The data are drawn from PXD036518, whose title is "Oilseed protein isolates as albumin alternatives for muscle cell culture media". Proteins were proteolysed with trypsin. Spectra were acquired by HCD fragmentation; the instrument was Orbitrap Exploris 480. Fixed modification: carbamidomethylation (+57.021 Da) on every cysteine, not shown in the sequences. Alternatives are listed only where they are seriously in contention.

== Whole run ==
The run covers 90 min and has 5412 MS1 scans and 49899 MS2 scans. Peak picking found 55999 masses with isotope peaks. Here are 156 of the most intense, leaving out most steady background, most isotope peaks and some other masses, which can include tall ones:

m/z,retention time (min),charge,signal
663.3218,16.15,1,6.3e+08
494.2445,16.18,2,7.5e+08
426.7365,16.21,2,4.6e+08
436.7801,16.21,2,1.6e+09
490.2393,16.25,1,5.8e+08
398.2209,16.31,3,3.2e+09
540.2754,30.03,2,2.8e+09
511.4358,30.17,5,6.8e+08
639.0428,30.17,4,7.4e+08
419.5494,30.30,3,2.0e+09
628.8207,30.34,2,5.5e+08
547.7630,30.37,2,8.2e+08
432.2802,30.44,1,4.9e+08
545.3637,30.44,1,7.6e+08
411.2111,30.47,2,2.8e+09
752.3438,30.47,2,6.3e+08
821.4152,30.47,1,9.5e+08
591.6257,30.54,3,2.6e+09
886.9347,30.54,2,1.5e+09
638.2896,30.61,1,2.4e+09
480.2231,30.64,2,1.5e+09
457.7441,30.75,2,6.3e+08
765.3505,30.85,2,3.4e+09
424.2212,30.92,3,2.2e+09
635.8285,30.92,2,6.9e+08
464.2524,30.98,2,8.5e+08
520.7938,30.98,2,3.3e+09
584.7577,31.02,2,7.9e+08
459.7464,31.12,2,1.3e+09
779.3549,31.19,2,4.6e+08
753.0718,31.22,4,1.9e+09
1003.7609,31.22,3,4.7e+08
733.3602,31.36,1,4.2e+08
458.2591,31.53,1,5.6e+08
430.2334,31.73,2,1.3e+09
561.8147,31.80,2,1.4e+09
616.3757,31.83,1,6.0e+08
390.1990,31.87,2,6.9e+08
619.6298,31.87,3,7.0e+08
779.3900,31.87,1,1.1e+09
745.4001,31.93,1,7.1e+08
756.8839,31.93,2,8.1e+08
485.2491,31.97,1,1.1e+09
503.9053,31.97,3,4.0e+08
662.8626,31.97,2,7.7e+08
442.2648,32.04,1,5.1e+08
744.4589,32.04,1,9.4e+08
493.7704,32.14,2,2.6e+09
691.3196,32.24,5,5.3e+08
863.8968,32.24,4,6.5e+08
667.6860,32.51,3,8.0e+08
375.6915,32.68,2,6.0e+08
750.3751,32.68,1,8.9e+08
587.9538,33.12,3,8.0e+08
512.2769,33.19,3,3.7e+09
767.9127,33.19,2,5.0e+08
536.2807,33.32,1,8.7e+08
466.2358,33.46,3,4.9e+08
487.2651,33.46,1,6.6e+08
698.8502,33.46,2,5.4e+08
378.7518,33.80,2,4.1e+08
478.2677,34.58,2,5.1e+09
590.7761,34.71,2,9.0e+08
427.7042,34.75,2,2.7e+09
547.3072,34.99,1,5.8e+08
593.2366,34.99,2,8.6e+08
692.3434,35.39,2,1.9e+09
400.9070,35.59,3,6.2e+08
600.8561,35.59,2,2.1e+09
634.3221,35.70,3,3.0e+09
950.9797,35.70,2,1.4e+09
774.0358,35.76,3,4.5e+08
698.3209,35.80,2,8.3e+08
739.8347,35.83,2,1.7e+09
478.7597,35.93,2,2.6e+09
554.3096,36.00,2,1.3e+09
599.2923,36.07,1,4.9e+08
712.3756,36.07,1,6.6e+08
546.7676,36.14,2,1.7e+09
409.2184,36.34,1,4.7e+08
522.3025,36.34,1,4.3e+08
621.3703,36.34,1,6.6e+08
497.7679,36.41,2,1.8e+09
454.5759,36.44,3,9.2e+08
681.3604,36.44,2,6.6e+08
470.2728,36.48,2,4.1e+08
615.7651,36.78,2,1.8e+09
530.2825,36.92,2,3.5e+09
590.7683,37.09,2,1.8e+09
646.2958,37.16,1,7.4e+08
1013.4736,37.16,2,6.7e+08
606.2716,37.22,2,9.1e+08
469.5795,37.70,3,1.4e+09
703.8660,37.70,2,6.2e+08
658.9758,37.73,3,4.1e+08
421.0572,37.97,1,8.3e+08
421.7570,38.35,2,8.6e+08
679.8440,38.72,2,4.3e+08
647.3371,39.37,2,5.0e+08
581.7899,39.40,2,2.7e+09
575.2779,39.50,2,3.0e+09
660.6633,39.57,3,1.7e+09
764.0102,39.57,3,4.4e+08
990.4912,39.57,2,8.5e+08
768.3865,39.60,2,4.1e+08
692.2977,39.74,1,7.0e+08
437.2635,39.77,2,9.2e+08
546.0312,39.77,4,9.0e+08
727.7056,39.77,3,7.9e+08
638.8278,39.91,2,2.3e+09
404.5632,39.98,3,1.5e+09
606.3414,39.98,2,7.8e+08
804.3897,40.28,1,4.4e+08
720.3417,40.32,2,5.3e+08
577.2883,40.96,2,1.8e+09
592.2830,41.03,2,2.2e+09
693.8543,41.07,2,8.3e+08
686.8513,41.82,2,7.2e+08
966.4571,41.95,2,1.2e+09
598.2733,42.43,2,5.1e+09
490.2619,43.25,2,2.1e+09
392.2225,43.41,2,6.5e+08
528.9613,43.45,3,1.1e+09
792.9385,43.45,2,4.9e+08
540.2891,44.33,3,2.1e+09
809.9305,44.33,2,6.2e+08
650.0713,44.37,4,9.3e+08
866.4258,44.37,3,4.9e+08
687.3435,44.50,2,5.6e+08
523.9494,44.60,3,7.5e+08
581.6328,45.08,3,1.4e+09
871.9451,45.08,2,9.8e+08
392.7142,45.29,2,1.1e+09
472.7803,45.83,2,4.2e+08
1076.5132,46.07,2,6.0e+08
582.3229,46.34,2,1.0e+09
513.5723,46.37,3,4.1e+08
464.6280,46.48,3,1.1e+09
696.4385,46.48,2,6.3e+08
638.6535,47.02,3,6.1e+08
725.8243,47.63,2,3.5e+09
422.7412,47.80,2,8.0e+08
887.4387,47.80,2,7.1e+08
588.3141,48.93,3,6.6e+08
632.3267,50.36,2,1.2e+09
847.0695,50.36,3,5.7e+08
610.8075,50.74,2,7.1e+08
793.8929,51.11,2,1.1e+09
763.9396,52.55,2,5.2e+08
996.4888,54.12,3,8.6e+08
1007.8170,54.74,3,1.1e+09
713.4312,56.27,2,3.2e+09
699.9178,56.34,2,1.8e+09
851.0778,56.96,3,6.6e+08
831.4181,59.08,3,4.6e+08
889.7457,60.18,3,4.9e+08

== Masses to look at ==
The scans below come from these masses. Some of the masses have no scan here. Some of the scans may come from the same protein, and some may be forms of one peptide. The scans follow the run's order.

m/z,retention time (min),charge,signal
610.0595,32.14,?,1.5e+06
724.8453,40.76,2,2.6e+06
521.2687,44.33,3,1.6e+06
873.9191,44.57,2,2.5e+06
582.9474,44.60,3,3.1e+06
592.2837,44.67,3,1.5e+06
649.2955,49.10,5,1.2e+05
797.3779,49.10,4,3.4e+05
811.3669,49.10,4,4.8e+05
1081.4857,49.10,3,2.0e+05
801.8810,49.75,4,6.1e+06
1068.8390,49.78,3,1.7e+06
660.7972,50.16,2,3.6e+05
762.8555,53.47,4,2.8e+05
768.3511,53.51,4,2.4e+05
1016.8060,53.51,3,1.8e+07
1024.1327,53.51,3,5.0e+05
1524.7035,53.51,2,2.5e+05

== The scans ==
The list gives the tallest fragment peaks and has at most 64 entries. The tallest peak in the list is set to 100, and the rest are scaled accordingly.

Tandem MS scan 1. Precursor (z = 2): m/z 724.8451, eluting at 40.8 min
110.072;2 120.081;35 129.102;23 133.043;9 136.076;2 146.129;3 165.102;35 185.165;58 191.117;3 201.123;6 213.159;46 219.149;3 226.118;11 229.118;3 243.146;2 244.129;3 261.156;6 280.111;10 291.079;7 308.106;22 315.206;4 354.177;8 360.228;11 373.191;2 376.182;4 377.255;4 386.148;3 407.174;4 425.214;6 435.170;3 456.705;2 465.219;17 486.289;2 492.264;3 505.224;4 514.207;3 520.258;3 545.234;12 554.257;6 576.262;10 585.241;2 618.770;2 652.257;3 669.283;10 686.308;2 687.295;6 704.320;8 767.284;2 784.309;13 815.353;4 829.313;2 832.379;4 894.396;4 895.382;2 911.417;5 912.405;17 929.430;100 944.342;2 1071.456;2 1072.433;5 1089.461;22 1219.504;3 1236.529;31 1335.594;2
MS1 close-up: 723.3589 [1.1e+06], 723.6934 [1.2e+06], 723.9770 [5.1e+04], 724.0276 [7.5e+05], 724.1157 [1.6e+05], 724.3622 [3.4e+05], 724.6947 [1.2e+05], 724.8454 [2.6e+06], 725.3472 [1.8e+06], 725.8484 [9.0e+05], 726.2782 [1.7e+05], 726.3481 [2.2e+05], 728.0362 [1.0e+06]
Fragment ions: y2 +NK 261.156; y3 +D 376.182; y4 +E 505.224; y5 +A 576.262; y6 +Q 704.320; y7 +Q 832.379; y8 +P 929.430; y8++ 465.219; y9 +C 1089.461; y9++ 545.234; y10 +F 1236.529; y10++ 618.770; y11 +V 1335.594; b2 +LV 213.159; b3 +F 360.228; b4 +C 520.258; y1-H2O 129.102; y2-H2O 243.146; y2-NH3 244.129; y6-H2O 686.308; y6-NH3 687.295; y7-NH3 815.353; y8-H2O 911.417; y8-NH3 912.405; y8-NH3++ 456.705; y9-H2O 1071.456; y9-NH3 1072.433; y10-NH3 1219.504; a2 185.165; a4 492.264; PQ internal 226.118; FC-CO internal 280.111; FC internal 308.106; PQQ internal 354.177; CPQ internal 386.148; VFC internal 407.174; PQQA internal 425.214; CPQQ internal 514.207; PQQAE internal 554.257; PQQAED internal 669.283; imm F 120.081; imm C(cam) 133.043
Peptide: LVFCPQQAEDNK
Reliability: 0.99
Source protein: Kunitz-type trypsin inhibitor KTI1 (KTI1, P25272)

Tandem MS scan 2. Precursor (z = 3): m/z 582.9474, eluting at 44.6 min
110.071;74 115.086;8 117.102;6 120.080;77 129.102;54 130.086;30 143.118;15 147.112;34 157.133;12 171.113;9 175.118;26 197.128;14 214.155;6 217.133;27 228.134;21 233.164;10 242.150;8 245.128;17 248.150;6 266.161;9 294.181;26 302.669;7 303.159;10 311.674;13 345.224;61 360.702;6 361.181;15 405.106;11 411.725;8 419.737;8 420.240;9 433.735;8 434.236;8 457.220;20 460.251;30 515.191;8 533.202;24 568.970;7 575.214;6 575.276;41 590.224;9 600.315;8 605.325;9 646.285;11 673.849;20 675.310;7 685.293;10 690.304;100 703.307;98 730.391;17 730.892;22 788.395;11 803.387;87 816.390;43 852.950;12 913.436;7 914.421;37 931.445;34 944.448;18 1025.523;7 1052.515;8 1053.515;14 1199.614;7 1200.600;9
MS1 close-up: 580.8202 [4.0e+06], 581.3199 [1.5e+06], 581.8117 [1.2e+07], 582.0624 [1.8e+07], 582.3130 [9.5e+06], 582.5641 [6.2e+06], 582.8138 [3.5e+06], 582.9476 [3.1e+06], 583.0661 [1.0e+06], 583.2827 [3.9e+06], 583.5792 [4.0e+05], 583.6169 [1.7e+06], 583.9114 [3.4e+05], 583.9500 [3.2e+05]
Fragment ions: y1 +R 175.118; y3 +GI 345.224; y4 +D 460.251; y5 +D 575.276; y6 +D 690.304; y7 +I 803.387; y8 +Q 931.445; b4 533.202; b5 +I 646.285; b6 +G 703.307; b7 +I 816.390; b8 +Q 944.448; y8-H2O 913.436; y8-NH3 914.421; y8-H2O++ 457.220; b4-H2O 515.191; b6-H2O 685.293; a6 675.310; a7 788.395; IG-CO internal 143.118; IG internal 171.113; IQ-CO internal 214.155; IQ internal 242.150; CED internal 405.106
Peptide: KCEDIGIQIDDDGIR
Reliability: 0.99
Source protein: Kunitz-type trypsin inhibitor KTI1 (KTI1, P25272)

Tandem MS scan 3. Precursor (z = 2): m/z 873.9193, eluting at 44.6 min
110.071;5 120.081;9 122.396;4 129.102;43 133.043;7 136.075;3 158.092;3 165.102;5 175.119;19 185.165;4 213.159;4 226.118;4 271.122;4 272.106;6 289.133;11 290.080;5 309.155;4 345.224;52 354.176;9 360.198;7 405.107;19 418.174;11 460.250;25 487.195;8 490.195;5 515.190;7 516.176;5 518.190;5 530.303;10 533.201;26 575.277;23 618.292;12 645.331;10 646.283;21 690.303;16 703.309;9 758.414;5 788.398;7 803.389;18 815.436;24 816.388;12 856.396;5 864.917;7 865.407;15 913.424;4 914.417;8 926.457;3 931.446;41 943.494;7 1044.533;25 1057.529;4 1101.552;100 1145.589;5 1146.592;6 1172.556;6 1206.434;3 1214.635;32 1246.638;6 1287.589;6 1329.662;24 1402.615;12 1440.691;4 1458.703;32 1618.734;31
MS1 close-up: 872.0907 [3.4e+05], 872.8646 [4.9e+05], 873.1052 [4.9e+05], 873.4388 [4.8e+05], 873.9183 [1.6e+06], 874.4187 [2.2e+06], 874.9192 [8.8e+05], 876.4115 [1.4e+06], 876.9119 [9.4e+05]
The same neutral mass as scan 2, in a different charge state and at about the same time. Recurring here: scan 2's b7, y1, y3, y4, y5, y6, y7 and y8.
Fragment ions: y1 +R 175.119; y3 +GI 345.224; y4 +D 460.250; y5 +D 575.277; y6 +D 690.303; y7 +I 803.389; y8 +Q 931.446; y9 +I 1044.533; y10 +G 1101.552; y11 +I 1214.635; y12 +D 1329.662; y13 +E 1458.703; y14 +C 1618.734; b2 +KC 289.133; b3 +E 418.174; b4 +D 533.201; b5 +I 646.283; b6 +G 703.309; b7 +I 816.388; b9 +QI 1057.529; b10 +D 1172.556; b11 +D 1287.589; b12 +D 1402.615; y1-NH3 158.092; y8-NH3 914.417; y13-H2O 1440.691; b2-H2O 271.122; b2-NH3 272.106; b4-H2O 515.190; b4-NH3 516.176; a5 618.292; a7 788.398; precursor-H2O++ 864.917; precursor-NH3++ 865.407; CE internal 290.080; CED internal 405.107; CEDI internal 518.190; imm C(cam) 133.043
Peptide: KCEDIGIQIDDDGIR
Reliability: 0.99
Source protein: Kunitz-type trypsin inhibitor KTI1 (KTI1, P25272)

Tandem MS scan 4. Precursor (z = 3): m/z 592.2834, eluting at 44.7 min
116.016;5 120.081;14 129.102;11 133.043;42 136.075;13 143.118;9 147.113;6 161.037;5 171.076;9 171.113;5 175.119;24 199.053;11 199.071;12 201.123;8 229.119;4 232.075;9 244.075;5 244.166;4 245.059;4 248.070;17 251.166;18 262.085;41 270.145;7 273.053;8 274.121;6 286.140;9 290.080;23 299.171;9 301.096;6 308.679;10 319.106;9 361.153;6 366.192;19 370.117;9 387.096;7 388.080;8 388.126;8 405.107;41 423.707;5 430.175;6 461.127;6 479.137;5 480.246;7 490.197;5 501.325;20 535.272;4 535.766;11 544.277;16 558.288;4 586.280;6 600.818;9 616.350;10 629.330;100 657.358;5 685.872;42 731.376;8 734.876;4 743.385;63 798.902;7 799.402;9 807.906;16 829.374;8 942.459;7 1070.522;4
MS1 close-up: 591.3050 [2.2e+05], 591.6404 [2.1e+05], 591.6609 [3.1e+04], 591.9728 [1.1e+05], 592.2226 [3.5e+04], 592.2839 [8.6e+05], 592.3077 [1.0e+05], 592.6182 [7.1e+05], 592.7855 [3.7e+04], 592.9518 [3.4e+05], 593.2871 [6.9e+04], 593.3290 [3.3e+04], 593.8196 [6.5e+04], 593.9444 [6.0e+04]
Fragment ions: y1 +R 175.119; y4 +GIR 501.325; y4++ 251.166; y5 +D 616.350; y5++ 308.679; y6 +D 731.376; y6++ 366.192; y7++ +D 423.707; y8++ +I 480.246; y9++ +Q 544.277; y10++ +I 600.818; y11++ +G 629.330; y12++ +I 685.872; y13++ +D 743.385; y14++ +E 807.906; b2 +CE 290.080; b3 +D 405.107; y7-NH3 829.374; y8-NH3 942.459; y9-NH3 1070.522; y9-H2O++ 535.272; y9-NH3++ 535.766; y13-NH3++ 734.876; y14-H2O++ 798.902; b3-H2O 387.096; a1 133.043; a2 262.085; precursor-H2O+++ 586.280; IG-CO internal 143.118; IG internal 171.113; DI-CO internal 201.123; DI internal 229.119; DIG internal 286.140; GIQ internal 299.171; y14-H2O++ isotope 799.402
Peptide: CEDIGIQIDDDGIRR
Reliability: 0.99
Source protein: Kunitz-type trypsin inhibitor KTI1 (KTI1, P25272)

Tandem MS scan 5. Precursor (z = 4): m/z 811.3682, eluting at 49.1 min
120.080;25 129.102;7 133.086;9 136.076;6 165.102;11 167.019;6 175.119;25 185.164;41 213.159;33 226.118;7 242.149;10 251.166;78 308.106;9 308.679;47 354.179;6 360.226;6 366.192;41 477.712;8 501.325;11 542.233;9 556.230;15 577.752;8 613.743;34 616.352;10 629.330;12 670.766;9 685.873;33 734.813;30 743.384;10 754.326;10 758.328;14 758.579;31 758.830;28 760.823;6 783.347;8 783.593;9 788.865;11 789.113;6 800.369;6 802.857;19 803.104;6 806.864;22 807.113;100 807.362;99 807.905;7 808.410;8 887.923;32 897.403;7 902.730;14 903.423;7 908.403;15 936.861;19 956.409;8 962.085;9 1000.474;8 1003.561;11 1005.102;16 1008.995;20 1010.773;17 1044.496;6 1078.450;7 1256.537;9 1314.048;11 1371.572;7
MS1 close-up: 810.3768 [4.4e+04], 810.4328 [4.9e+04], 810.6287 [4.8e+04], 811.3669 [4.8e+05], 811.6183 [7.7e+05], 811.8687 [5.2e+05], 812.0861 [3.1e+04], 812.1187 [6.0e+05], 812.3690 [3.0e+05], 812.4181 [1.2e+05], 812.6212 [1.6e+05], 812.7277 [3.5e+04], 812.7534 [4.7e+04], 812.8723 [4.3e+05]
Relative to scan 4, this peptide measures about 1467.62 Da heavier. The peaks in common include that scan's y4++, y5, y5++, y6++, y11++, y12++, y13++ and y14++.
Fragment ions: y1 +R 175.119; y4 +GIR 501.325; y4++ 251.166; y5 +D 616.352; y5++ 308.679; y6++ +D 366.192; y11++ 629.330; y12++ +I 685.873; y13++ +D 743.384; y14++ +E 807.905; y15++ +C 887.923; y17++ +NK 1008.995; y23+++ 908.403; y25+++ +FC 1010.773; y25++++ 758.328; b2 +LV 213.159; b3 +F 360.226; b12++ 734.813; b15++ +CED 936.861; b18++ +IGI 1078.450; b21++ +QID 1256.537; b22++ +D 1314.048; b23++ +D 1371.572; y17-NH3++ 1000.474; a2 185.164; precursor-H2O++++ 806.864; precursor-NH3++++ 807.113; PQ internal 226.118; IQ internal 242.149; FC internal 308.106; PQQ internal 354.179; imm F 120.080; y25++++ isotope 758.579; y25++++ 2nd isotope 758.830; precursor-NH3++++ isotope 807.362; y14++ isotope 808.410
Peptide: LVFCPQQAEDNKCEDIGIQIDDDGIRR, carrying a calcium ion in place of two protons (+37.947 Da) at an undetermined site
Reliability: 0.90
Source protein: Kunitz-type trypsin inhibitor KTI1 (KTI1, P25272)

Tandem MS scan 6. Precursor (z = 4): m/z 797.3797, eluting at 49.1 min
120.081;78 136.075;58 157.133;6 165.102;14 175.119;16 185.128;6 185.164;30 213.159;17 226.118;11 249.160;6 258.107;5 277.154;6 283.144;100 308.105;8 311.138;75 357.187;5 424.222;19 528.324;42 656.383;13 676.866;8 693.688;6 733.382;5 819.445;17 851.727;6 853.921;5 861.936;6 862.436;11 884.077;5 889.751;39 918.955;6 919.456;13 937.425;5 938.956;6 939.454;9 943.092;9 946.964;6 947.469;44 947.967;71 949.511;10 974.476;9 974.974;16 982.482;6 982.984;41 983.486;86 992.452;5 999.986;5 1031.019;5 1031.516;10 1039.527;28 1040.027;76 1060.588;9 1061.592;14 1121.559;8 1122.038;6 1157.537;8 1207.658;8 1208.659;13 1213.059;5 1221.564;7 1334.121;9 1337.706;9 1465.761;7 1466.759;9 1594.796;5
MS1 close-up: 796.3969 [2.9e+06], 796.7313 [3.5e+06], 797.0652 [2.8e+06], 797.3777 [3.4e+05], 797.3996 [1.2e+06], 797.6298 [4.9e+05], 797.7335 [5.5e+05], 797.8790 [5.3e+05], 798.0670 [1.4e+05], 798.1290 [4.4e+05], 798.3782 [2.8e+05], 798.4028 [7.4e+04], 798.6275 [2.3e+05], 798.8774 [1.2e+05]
Fragment ions: y1 +R 175.119; y6++ 357.187; y12++ 676.866; y17++ 999.986; y20++ +AED 1157.537; y21++ +Q 1221.564; y23++ +PQ 1334.121; y23+++ 889.751; y24+++ +C 943.092; b2 +LV 213.159; y21-NH3++ 1213.059; a2 185.164; imm F 120.081
Peptide: LVFCPQQAEDNKCEDIGIQIDDD(-h2o)GIRR
Reliability: 0.15
Alternative assignments: LVFCPQQAEDNKCEDIGIQIDD(-h2o)DGIRR (prob. 0.15)
Positional isomers that this scan does not fully resolve.
Source protein: Kunitz-type trypsin inhibitor KTI1 (KTI1, P25272), if the peptide is right

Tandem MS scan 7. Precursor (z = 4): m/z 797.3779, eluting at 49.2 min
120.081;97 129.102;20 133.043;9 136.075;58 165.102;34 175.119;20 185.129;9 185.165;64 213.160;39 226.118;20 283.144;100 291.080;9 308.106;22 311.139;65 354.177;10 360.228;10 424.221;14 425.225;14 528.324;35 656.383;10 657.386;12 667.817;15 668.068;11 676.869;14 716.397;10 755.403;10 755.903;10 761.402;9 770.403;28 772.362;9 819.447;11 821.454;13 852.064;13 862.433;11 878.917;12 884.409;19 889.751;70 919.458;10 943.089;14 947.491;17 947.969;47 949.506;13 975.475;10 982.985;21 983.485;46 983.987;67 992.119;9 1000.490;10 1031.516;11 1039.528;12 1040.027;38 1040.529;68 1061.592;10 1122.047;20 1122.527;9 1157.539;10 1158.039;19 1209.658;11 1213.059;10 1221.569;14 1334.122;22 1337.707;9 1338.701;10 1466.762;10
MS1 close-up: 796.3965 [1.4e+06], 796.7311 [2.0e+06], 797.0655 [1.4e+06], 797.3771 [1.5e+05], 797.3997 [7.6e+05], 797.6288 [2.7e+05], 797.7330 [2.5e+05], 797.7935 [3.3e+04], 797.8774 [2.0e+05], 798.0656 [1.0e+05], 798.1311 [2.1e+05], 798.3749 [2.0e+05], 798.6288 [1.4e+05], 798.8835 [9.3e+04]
Fragment ions: y1 +R 175.119; y12++ 676.869; y15++ +CED 878.917; y20++ 1157.539; y21++ +Q 1221.569; y23++ +PQ 1334.122; y23+++ 889.751; y24+++ +C 943.089; y25+++ +F 992.119; b2 +LV 213.160; b3 +F 360.228; y21-NH3++ 1213.059; a2 185.165; PQQ internal 354.177; imm F 120.081; imm C(cam) 133.043; y20++ isotope 1158.039
Peptide: LVFCPQQAEDNKCEDIGIQIDDD(-h2o)GIRR
Reliability: 0.10
Alternative assignments: LVFCPQQAEDNKCEDIGIQID(-h2o)DDGIRR (prob. 0.10); LVFCPQQAEDNKCEDIGIQIDD(-h2o)DGIRR (prob. 0.10)
Positional isomers that this scan does not fully resolve.
Source protein: Kunitz-type trypsin inhibitor KTI1 (KTI1, P25272), if the peptide is right

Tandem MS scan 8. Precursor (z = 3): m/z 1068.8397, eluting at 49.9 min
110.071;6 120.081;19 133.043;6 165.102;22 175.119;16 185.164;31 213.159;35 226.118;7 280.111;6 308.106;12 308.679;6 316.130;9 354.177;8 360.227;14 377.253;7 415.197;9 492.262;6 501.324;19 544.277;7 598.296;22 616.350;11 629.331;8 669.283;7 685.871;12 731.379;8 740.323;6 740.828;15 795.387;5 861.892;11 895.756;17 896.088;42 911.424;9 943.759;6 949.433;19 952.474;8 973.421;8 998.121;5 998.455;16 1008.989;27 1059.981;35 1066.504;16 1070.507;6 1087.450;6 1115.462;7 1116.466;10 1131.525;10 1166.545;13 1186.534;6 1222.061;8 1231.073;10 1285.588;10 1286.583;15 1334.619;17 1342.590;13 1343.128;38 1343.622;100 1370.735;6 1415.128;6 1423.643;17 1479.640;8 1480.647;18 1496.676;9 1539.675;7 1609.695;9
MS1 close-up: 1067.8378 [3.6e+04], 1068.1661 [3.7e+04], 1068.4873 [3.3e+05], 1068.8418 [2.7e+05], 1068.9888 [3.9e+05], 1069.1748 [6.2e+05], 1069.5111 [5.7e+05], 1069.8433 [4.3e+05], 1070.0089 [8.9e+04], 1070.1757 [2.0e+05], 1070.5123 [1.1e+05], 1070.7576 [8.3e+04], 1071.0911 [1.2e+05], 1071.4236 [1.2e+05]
Relative to scan 5, this peptide measures about 37.95 Da lighter. The peaks in common include scan 5's b3, y1, y4, y5, y5++, y11++, y12++ and y17++. Moved by the same mass, divided by the ion's charge: scan 5's y25+++ to 998.121.
Fragment ions: y1 +R 175.119; y4 +GIR 501.324; y5 +D 616.350; y5++ 308.679; y6 +D 731.379; y9++ +QID 544.277; y11++ +GI 629.331; y12 +I 1370.735; y12++ 685.871; y17++ 1008.989; y18++ +D 1066.504; y20++ +AE 1166.545; y23++ +PQQ 1343.128; y25++ +FC 1496.676; y25+++ 998.121; b2 +LV 213.159; b3 +F 360.227; y7-NH3++ 415.197; y21-NH3++ 1222.061; y22-H2O++ 1285.588; y23-NH3++ 1334.619; a2 185.164; PQQ internal 354.177; PQQAED internal 669.283; imm F 120.081; imm C(cam) 133.043; y25+++ isotope 998.455; y23++ isotope 1343.622
Peptide: LVFCPQQAEDNKCEDIGIQIDDDGIRR
Reliability: 0.99
Source protein: Kunitz-type trypsin inhibitor KTI1 (KTI1, P25272)

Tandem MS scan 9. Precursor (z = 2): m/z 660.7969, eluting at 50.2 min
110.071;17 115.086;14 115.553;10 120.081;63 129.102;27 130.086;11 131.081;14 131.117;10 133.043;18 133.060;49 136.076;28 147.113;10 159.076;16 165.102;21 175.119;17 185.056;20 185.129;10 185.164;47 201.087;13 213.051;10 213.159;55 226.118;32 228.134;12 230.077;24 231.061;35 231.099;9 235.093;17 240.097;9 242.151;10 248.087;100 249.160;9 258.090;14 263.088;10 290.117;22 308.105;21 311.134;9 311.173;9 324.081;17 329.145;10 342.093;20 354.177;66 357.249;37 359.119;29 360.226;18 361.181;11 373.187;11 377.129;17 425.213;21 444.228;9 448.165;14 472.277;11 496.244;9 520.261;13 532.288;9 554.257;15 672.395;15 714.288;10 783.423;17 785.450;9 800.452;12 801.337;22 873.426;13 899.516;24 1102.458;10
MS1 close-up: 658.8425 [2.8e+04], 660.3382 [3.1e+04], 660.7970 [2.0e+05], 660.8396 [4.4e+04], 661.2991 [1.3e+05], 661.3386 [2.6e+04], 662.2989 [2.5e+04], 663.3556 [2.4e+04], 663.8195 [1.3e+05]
Against scan 1, this peptide measures about 128.10 Da lighter. Recurring here: scan 1's b2, b3 and b4. Moved by the same mass: scan 1's y2 to 133.060 (y1 here), y3 to 248.087 (y2 here), y4 to 377.129 (y3 here), y5 to 448.165 (y4 here), y8 to 801.337 (y7 here).
Fragment ions: y1 +N 133.060; y2 +D 248.087; y3 +E 377.129; y4 +A 448.165; y7 +PQQ 801.337; b2 +LV 213.159; b3 +F 360.226; b4 +C 520.261; b7 +PQQ 873.426; y2-H2O 230.077; y2-NH3 231.061; y3-H2O 359.119; a2 185.164; QAE-H2O internal 311.134; QAE internal 329.145; PQQ internal 354.177; PQQA internal 425.213; PQQAE internal 554.257; imm F 120.081; imm C(cam) 133.043
Peptide: LVFCPQQAEDN
Reliability: 0.99
Source protein: Kunitz-type trypsin inhibitor KTI1 (KTI1, P25272)

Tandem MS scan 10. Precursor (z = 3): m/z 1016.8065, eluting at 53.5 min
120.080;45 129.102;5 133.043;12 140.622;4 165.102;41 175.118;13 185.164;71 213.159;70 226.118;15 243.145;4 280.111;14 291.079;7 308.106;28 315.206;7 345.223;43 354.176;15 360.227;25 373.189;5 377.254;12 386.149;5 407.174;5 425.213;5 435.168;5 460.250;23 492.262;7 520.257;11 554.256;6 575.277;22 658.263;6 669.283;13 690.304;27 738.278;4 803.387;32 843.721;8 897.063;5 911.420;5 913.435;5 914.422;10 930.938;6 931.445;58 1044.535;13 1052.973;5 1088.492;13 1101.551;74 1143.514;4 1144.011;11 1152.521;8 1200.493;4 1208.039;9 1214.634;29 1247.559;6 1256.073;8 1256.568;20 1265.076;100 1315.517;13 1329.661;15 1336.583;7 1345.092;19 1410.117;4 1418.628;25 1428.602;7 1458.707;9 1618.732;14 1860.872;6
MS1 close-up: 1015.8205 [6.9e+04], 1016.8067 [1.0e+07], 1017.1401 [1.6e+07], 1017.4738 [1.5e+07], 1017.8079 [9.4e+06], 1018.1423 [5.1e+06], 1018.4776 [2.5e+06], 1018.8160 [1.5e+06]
Relative to scan 8, the neutral mass is about 156.10 Da lighter. Shared peaks include scan 8's b2, b3 and y1. Shifted by that mass, divided by the ion's charge: that scan's y4 to 345.223 (y3 here), y5 to 460.250 (y4 here), y6 to 575.277 (y5 here), y12 to 1214.634 (y11 here), y17++ to 930.938 (y16++ here).
Fragment ions: y1 +R 175.118; y3 +GI 345.223; y4 +D 460.250; y5 +D 575.277; y6 +D 690.304; y7 +I 803.387; y8 +Q 931.445; y9 +I 1044.535; y10 +G 1101.551; y11 +I 1214.634; y12 +D 1329.661; y13 +E 1458.707; y14 +C 1618.732; y16 +NK 1860.872; y16++ 930.938; y18++ +ED 1052.973; y19++ +A 1088.492; y20++ +Q 1152.521; y22++ +PQ 1265.076; y23++ +C 1345.092; y23+++ 897.063; y24++ +F 1418.628; b2 +LV 213.159; b3 +F 360.227; b4 +C 520.257; y8-H2O 913.435; y8-NH3 914.422; y20-H2O++ 1143.514; y20-NH3++ 1144.011; y21-NH3++ 1208.039; y22-H2O++ 1256.073; y22-NH3++ 1256.568; y23-NH3++ 1336.583; y24-NH3++ 1410.117; a2 185.164; a4 492.262; PQ internal 226.118; NK internal 243.145; FC-CO internal 280.111; FC internal 308.106; PQQ internal 354.176; CPQ internal 386.149; VFC internal 407.174; PQQA internal 425.213; PQQAE internal 554.256; PQQAED internal 669.283; imm F 120.080; imm C(cam) 133.043
Peptide: LVFCPQQAEDNKCEDIGIQIDDDGIR
Reliability: 0.99
Source protein: Kunitz-type trypsin inhibitor KTI1 (KTI1, P25272)

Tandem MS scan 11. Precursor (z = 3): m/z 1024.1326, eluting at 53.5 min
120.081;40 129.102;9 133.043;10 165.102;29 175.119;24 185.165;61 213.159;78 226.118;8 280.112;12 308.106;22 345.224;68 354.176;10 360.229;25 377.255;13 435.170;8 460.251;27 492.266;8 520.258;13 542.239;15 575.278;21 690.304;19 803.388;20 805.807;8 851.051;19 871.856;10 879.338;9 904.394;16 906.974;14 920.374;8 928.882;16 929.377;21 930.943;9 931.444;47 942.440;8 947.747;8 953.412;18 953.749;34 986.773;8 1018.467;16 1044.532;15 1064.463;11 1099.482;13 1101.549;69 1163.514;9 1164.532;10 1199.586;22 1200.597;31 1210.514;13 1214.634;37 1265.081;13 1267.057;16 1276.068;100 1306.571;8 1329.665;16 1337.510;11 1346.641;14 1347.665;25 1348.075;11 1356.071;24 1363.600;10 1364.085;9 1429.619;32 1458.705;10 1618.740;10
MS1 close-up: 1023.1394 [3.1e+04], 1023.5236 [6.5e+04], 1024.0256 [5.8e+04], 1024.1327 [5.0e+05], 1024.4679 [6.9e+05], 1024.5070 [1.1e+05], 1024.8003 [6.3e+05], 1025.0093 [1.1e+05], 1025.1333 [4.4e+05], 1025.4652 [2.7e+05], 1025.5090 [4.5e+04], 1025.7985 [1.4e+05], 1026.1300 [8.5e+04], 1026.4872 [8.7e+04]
Relative to scan 10, this peptide measures about 21.98 Da heavier. Shared peaks include scan 10's y8, y9, y10, y11, y12, y13, y14 and y16++. Moved by the same mass, divided by the ion's charge: scan 10's y19++ to 1099.482, y20++ to 1163.514, y22++ to 1276.068, y23+++ to 904.394, y24++ to 1429.619.
Fragment ions: y1 +R 175.119; y3 +GI 345.224; y4 +D 460.251; y5 +D 575.278; y6 +D 690.304; y7 +I 803.388; y8 +Q 931.444; y9 +I 1044.532; y10 +G 1101.549; y11 +I 1214.634; y12 +D 1329.665; y13 +E 1458.705; y14 +C 1618.740; y16++ +NK 930.943; y19++ +AE(na)D 1099.482; y20++ +Q 1163.514; y22++ +PQ 1276.068; y23+++ +C 904.394; y24++ +F 1429.619; y24+++ 953.412; b2 +LV 213.159; b3 +F 360.229; b4 +C 520.258; b10 1210.514; b15++ 928.882; y22-H2O++ 1267.057; b15-NH3++ 920.374; a2 185.165; a4 492.266; PQ internal 226.118; FC-CO internal 280.112; FC internal 308.106; PQQ internal 354.176; imm F 120.081; imm C(cam) 133.043; b15++ isotope 929.377; y24+++ isotope 953.749
Peptide: LVFCPQQAEDNKCEDIGIQIDDDGIR with a sodium ion in place of a proton (+21.982 Da); the site is not settled
Reliability: 0.90
Source protein: Kunitz-type trypsin inhibitor KTI1 (KTI1, P25272)

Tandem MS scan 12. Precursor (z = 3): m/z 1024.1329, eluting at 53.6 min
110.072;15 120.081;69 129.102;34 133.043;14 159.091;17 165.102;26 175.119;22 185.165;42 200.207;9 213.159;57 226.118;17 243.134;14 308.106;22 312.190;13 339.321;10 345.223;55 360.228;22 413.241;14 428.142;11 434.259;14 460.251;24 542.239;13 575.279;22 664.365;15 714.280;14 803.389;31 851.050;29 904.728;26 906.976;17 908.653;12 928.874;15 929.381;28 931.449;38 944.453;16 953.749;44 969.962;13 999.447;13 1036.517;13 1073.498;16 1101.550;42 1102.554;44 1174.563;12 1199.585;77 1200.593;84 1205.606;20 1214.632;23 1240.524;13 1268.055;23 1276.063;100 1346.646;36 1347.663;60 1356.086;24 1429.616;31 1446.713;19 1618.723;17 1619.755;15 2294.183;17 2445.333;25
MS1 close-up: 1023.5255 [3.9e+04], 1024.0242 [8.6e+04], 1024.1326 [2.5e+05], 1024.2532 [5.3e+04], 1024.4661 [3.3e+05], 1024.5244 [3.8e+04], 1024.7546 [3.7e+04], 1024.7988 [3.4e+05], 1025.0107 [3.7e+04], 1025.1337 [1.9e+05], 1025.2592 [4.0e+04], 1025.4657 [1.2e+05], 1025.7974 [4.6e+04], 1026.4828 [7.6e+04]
The same precursor as scan 11 and at about the same time. A modification may sit on another residue here, which would move the fragments between the two sites. The peaks in common include scan 11's y5, y7, y8, y10, y11, y14, y22++ and y24++.
Fragment ions: y1 +R 175.119; y3 +GI 345.223; y4 +D 460.251; y5 +D 575.279; y7 +ID 803.389; y8 +Q 931.449; y10 +GI 1101.550; y11 +I 1214.632; y14 +CED 1618.723; y17++ +D(na)NK 999.447; y22++ 1276.063; y23++ +C 1356.086; y24++ +F 1429.616; b2 +LV 213.159; b3 +F 360.228; b8 944.453; b9 +E 1073.498; b15++ 928.874; a2 185.165; PQ internal 226.118; FC internal 308.106; imm F 120.081; imm C(cam) 133.043; b15++ isotope 929.381; y10 isotope 1102.554
Peptide: LVFCPQQAEDNKCEDIGIQIDDDGIR plus a sodium ion in place of a proton (+21.982 Da), site not determined
Reliability: 0.90
Source protein: Kunitz-type trypsin inhibitor KTI1 (KTI1, P25272)

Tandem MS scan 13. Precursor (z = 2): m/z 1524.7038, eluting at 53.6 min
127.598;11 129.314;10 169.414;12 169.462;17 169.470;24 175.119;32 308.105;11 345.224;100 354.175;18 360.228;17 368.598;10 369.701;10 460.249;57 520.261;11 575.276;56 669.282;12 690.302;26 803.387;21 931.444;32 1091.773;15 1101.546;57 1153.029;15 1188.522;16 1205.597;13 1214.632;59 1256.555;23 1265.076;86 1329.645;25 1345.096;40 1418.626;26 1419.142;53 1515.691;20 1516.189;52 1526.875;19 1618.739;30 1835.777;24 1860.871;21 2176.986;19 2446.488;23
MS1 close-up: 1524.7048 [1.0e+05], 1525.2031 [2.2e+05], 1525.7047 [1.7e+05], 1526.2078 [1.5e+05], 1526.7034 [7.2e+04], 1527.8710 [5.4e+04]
The same neutral mass as scan 10, at another charge and at about the same time. Recurring here: that scan's y8, y10, y11, y14, y16, y22++, y23++ and y24++.
Fragment ions: y1 +R 175.119; y3 +GI 345.224; y4 +D 460.249; y5 +D 575.276; y6 +D 690.302; y7 +I 803.387; y8 +Q 931.444; y10 +GI 1101.546; y11 +I 1214.632; y14 +CED 1618.739; y16 +NK 1860.871; y22++ 1265.076; y23++ +C 1345.096; y24++ +F 1418.626; b3 +LVF 360.228; b4 +C 520.261; b10 1188.522; y22-NH3++ 1256.555; precursor-H2O++ 1515.691; precursor-NH3++ 1516.189; FC internal 308.105; PQQ internal 354.175; PQQAED internal 669.282
Peptide: LVFCPQQAEDNKCEDIGIQIDDDGIR
Reliability: 0.99
Source protein: Kunitz-type trypsin inhibitor KTI1 (KTI1, P25272)

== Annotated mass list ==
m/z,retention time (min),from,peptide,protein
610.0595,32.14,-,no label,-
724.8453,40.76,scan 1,LVFCPQQAEDNK,KTI1
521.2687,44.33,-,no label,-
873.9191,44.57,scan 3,KCEDIGIQIDDDGIR,KTI1
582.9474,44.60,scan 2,KCEDIGIQIDDDGIR,KTI1
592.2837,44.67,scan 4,CEDIGIQIDDDGIRR,KTI1
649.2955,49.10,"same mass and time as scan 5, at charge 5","LVFCPQQAEDNKCEDIGIQIDDDGIRR, carrying a calcium ion in place of two protons (+37.947 Da) at an undetermined site",KTI1
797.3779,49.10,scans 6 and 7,LVFCPQQAEDNKCEDIGIQIDDD(-h2o)GIRR (only a guess),"KTI1, if the peptide is right"
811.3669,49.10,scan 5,LVFCPQQAEDNKCEDIGIQIDDDGIRR + a calcium ion in place of two protons (+37.947 Da) (site open),KTI1
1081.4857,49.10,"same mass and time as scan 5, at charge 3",LVFCPQQAEDNKCEDIGIQIDDDGIRR with a calcium ion in place of two protons (+37.947 Da) (unlocalised),KTI1
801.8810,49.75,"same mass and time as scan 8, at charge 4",LVFCPQQAEDNKCEDIGIQIDDDGIRR,KTI1
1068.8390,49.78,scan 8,LVFCPQQAEDNKCEDIGIQIDDDGIRR,KTI1
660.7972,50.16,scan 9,LVFCPQQAEDN,KTI1
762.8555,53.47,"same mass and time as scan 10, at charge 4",LVFCPQQAEDNKCEDIGIQIDDDGIR,KTI1
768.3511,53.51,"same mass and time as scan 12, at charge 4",LVFCPQQAEDNKCEDIGIQIDDDGIR + a sodium ion in place of a proton (+21.982 Da) (site open),KTI1
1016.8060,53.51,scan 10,LVFCPQQAEDNKCEDIGIQIDDDGIR,KTI1
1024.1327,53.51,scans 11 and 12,LVFCPQQAEDNKCEDIGIQIDDDGIR with a sodium ion in place of a proton (+21.982 Da); the site is not settled,KTI1
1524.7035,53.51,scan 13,LVFCPQQAEDNKCEDIGIQIDDDGIR,KTI1

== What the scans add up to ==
- Scans 1, 2, 3, 4, 5, 8, 9, 10, 11, 12 and 13: 6 peptides of Kunitz-type trypsin inhibitor KTI1 (KTI1, P25272). These scans cover residues 156-182 of its 203 residues. Scans 6 and 7 may belong here too.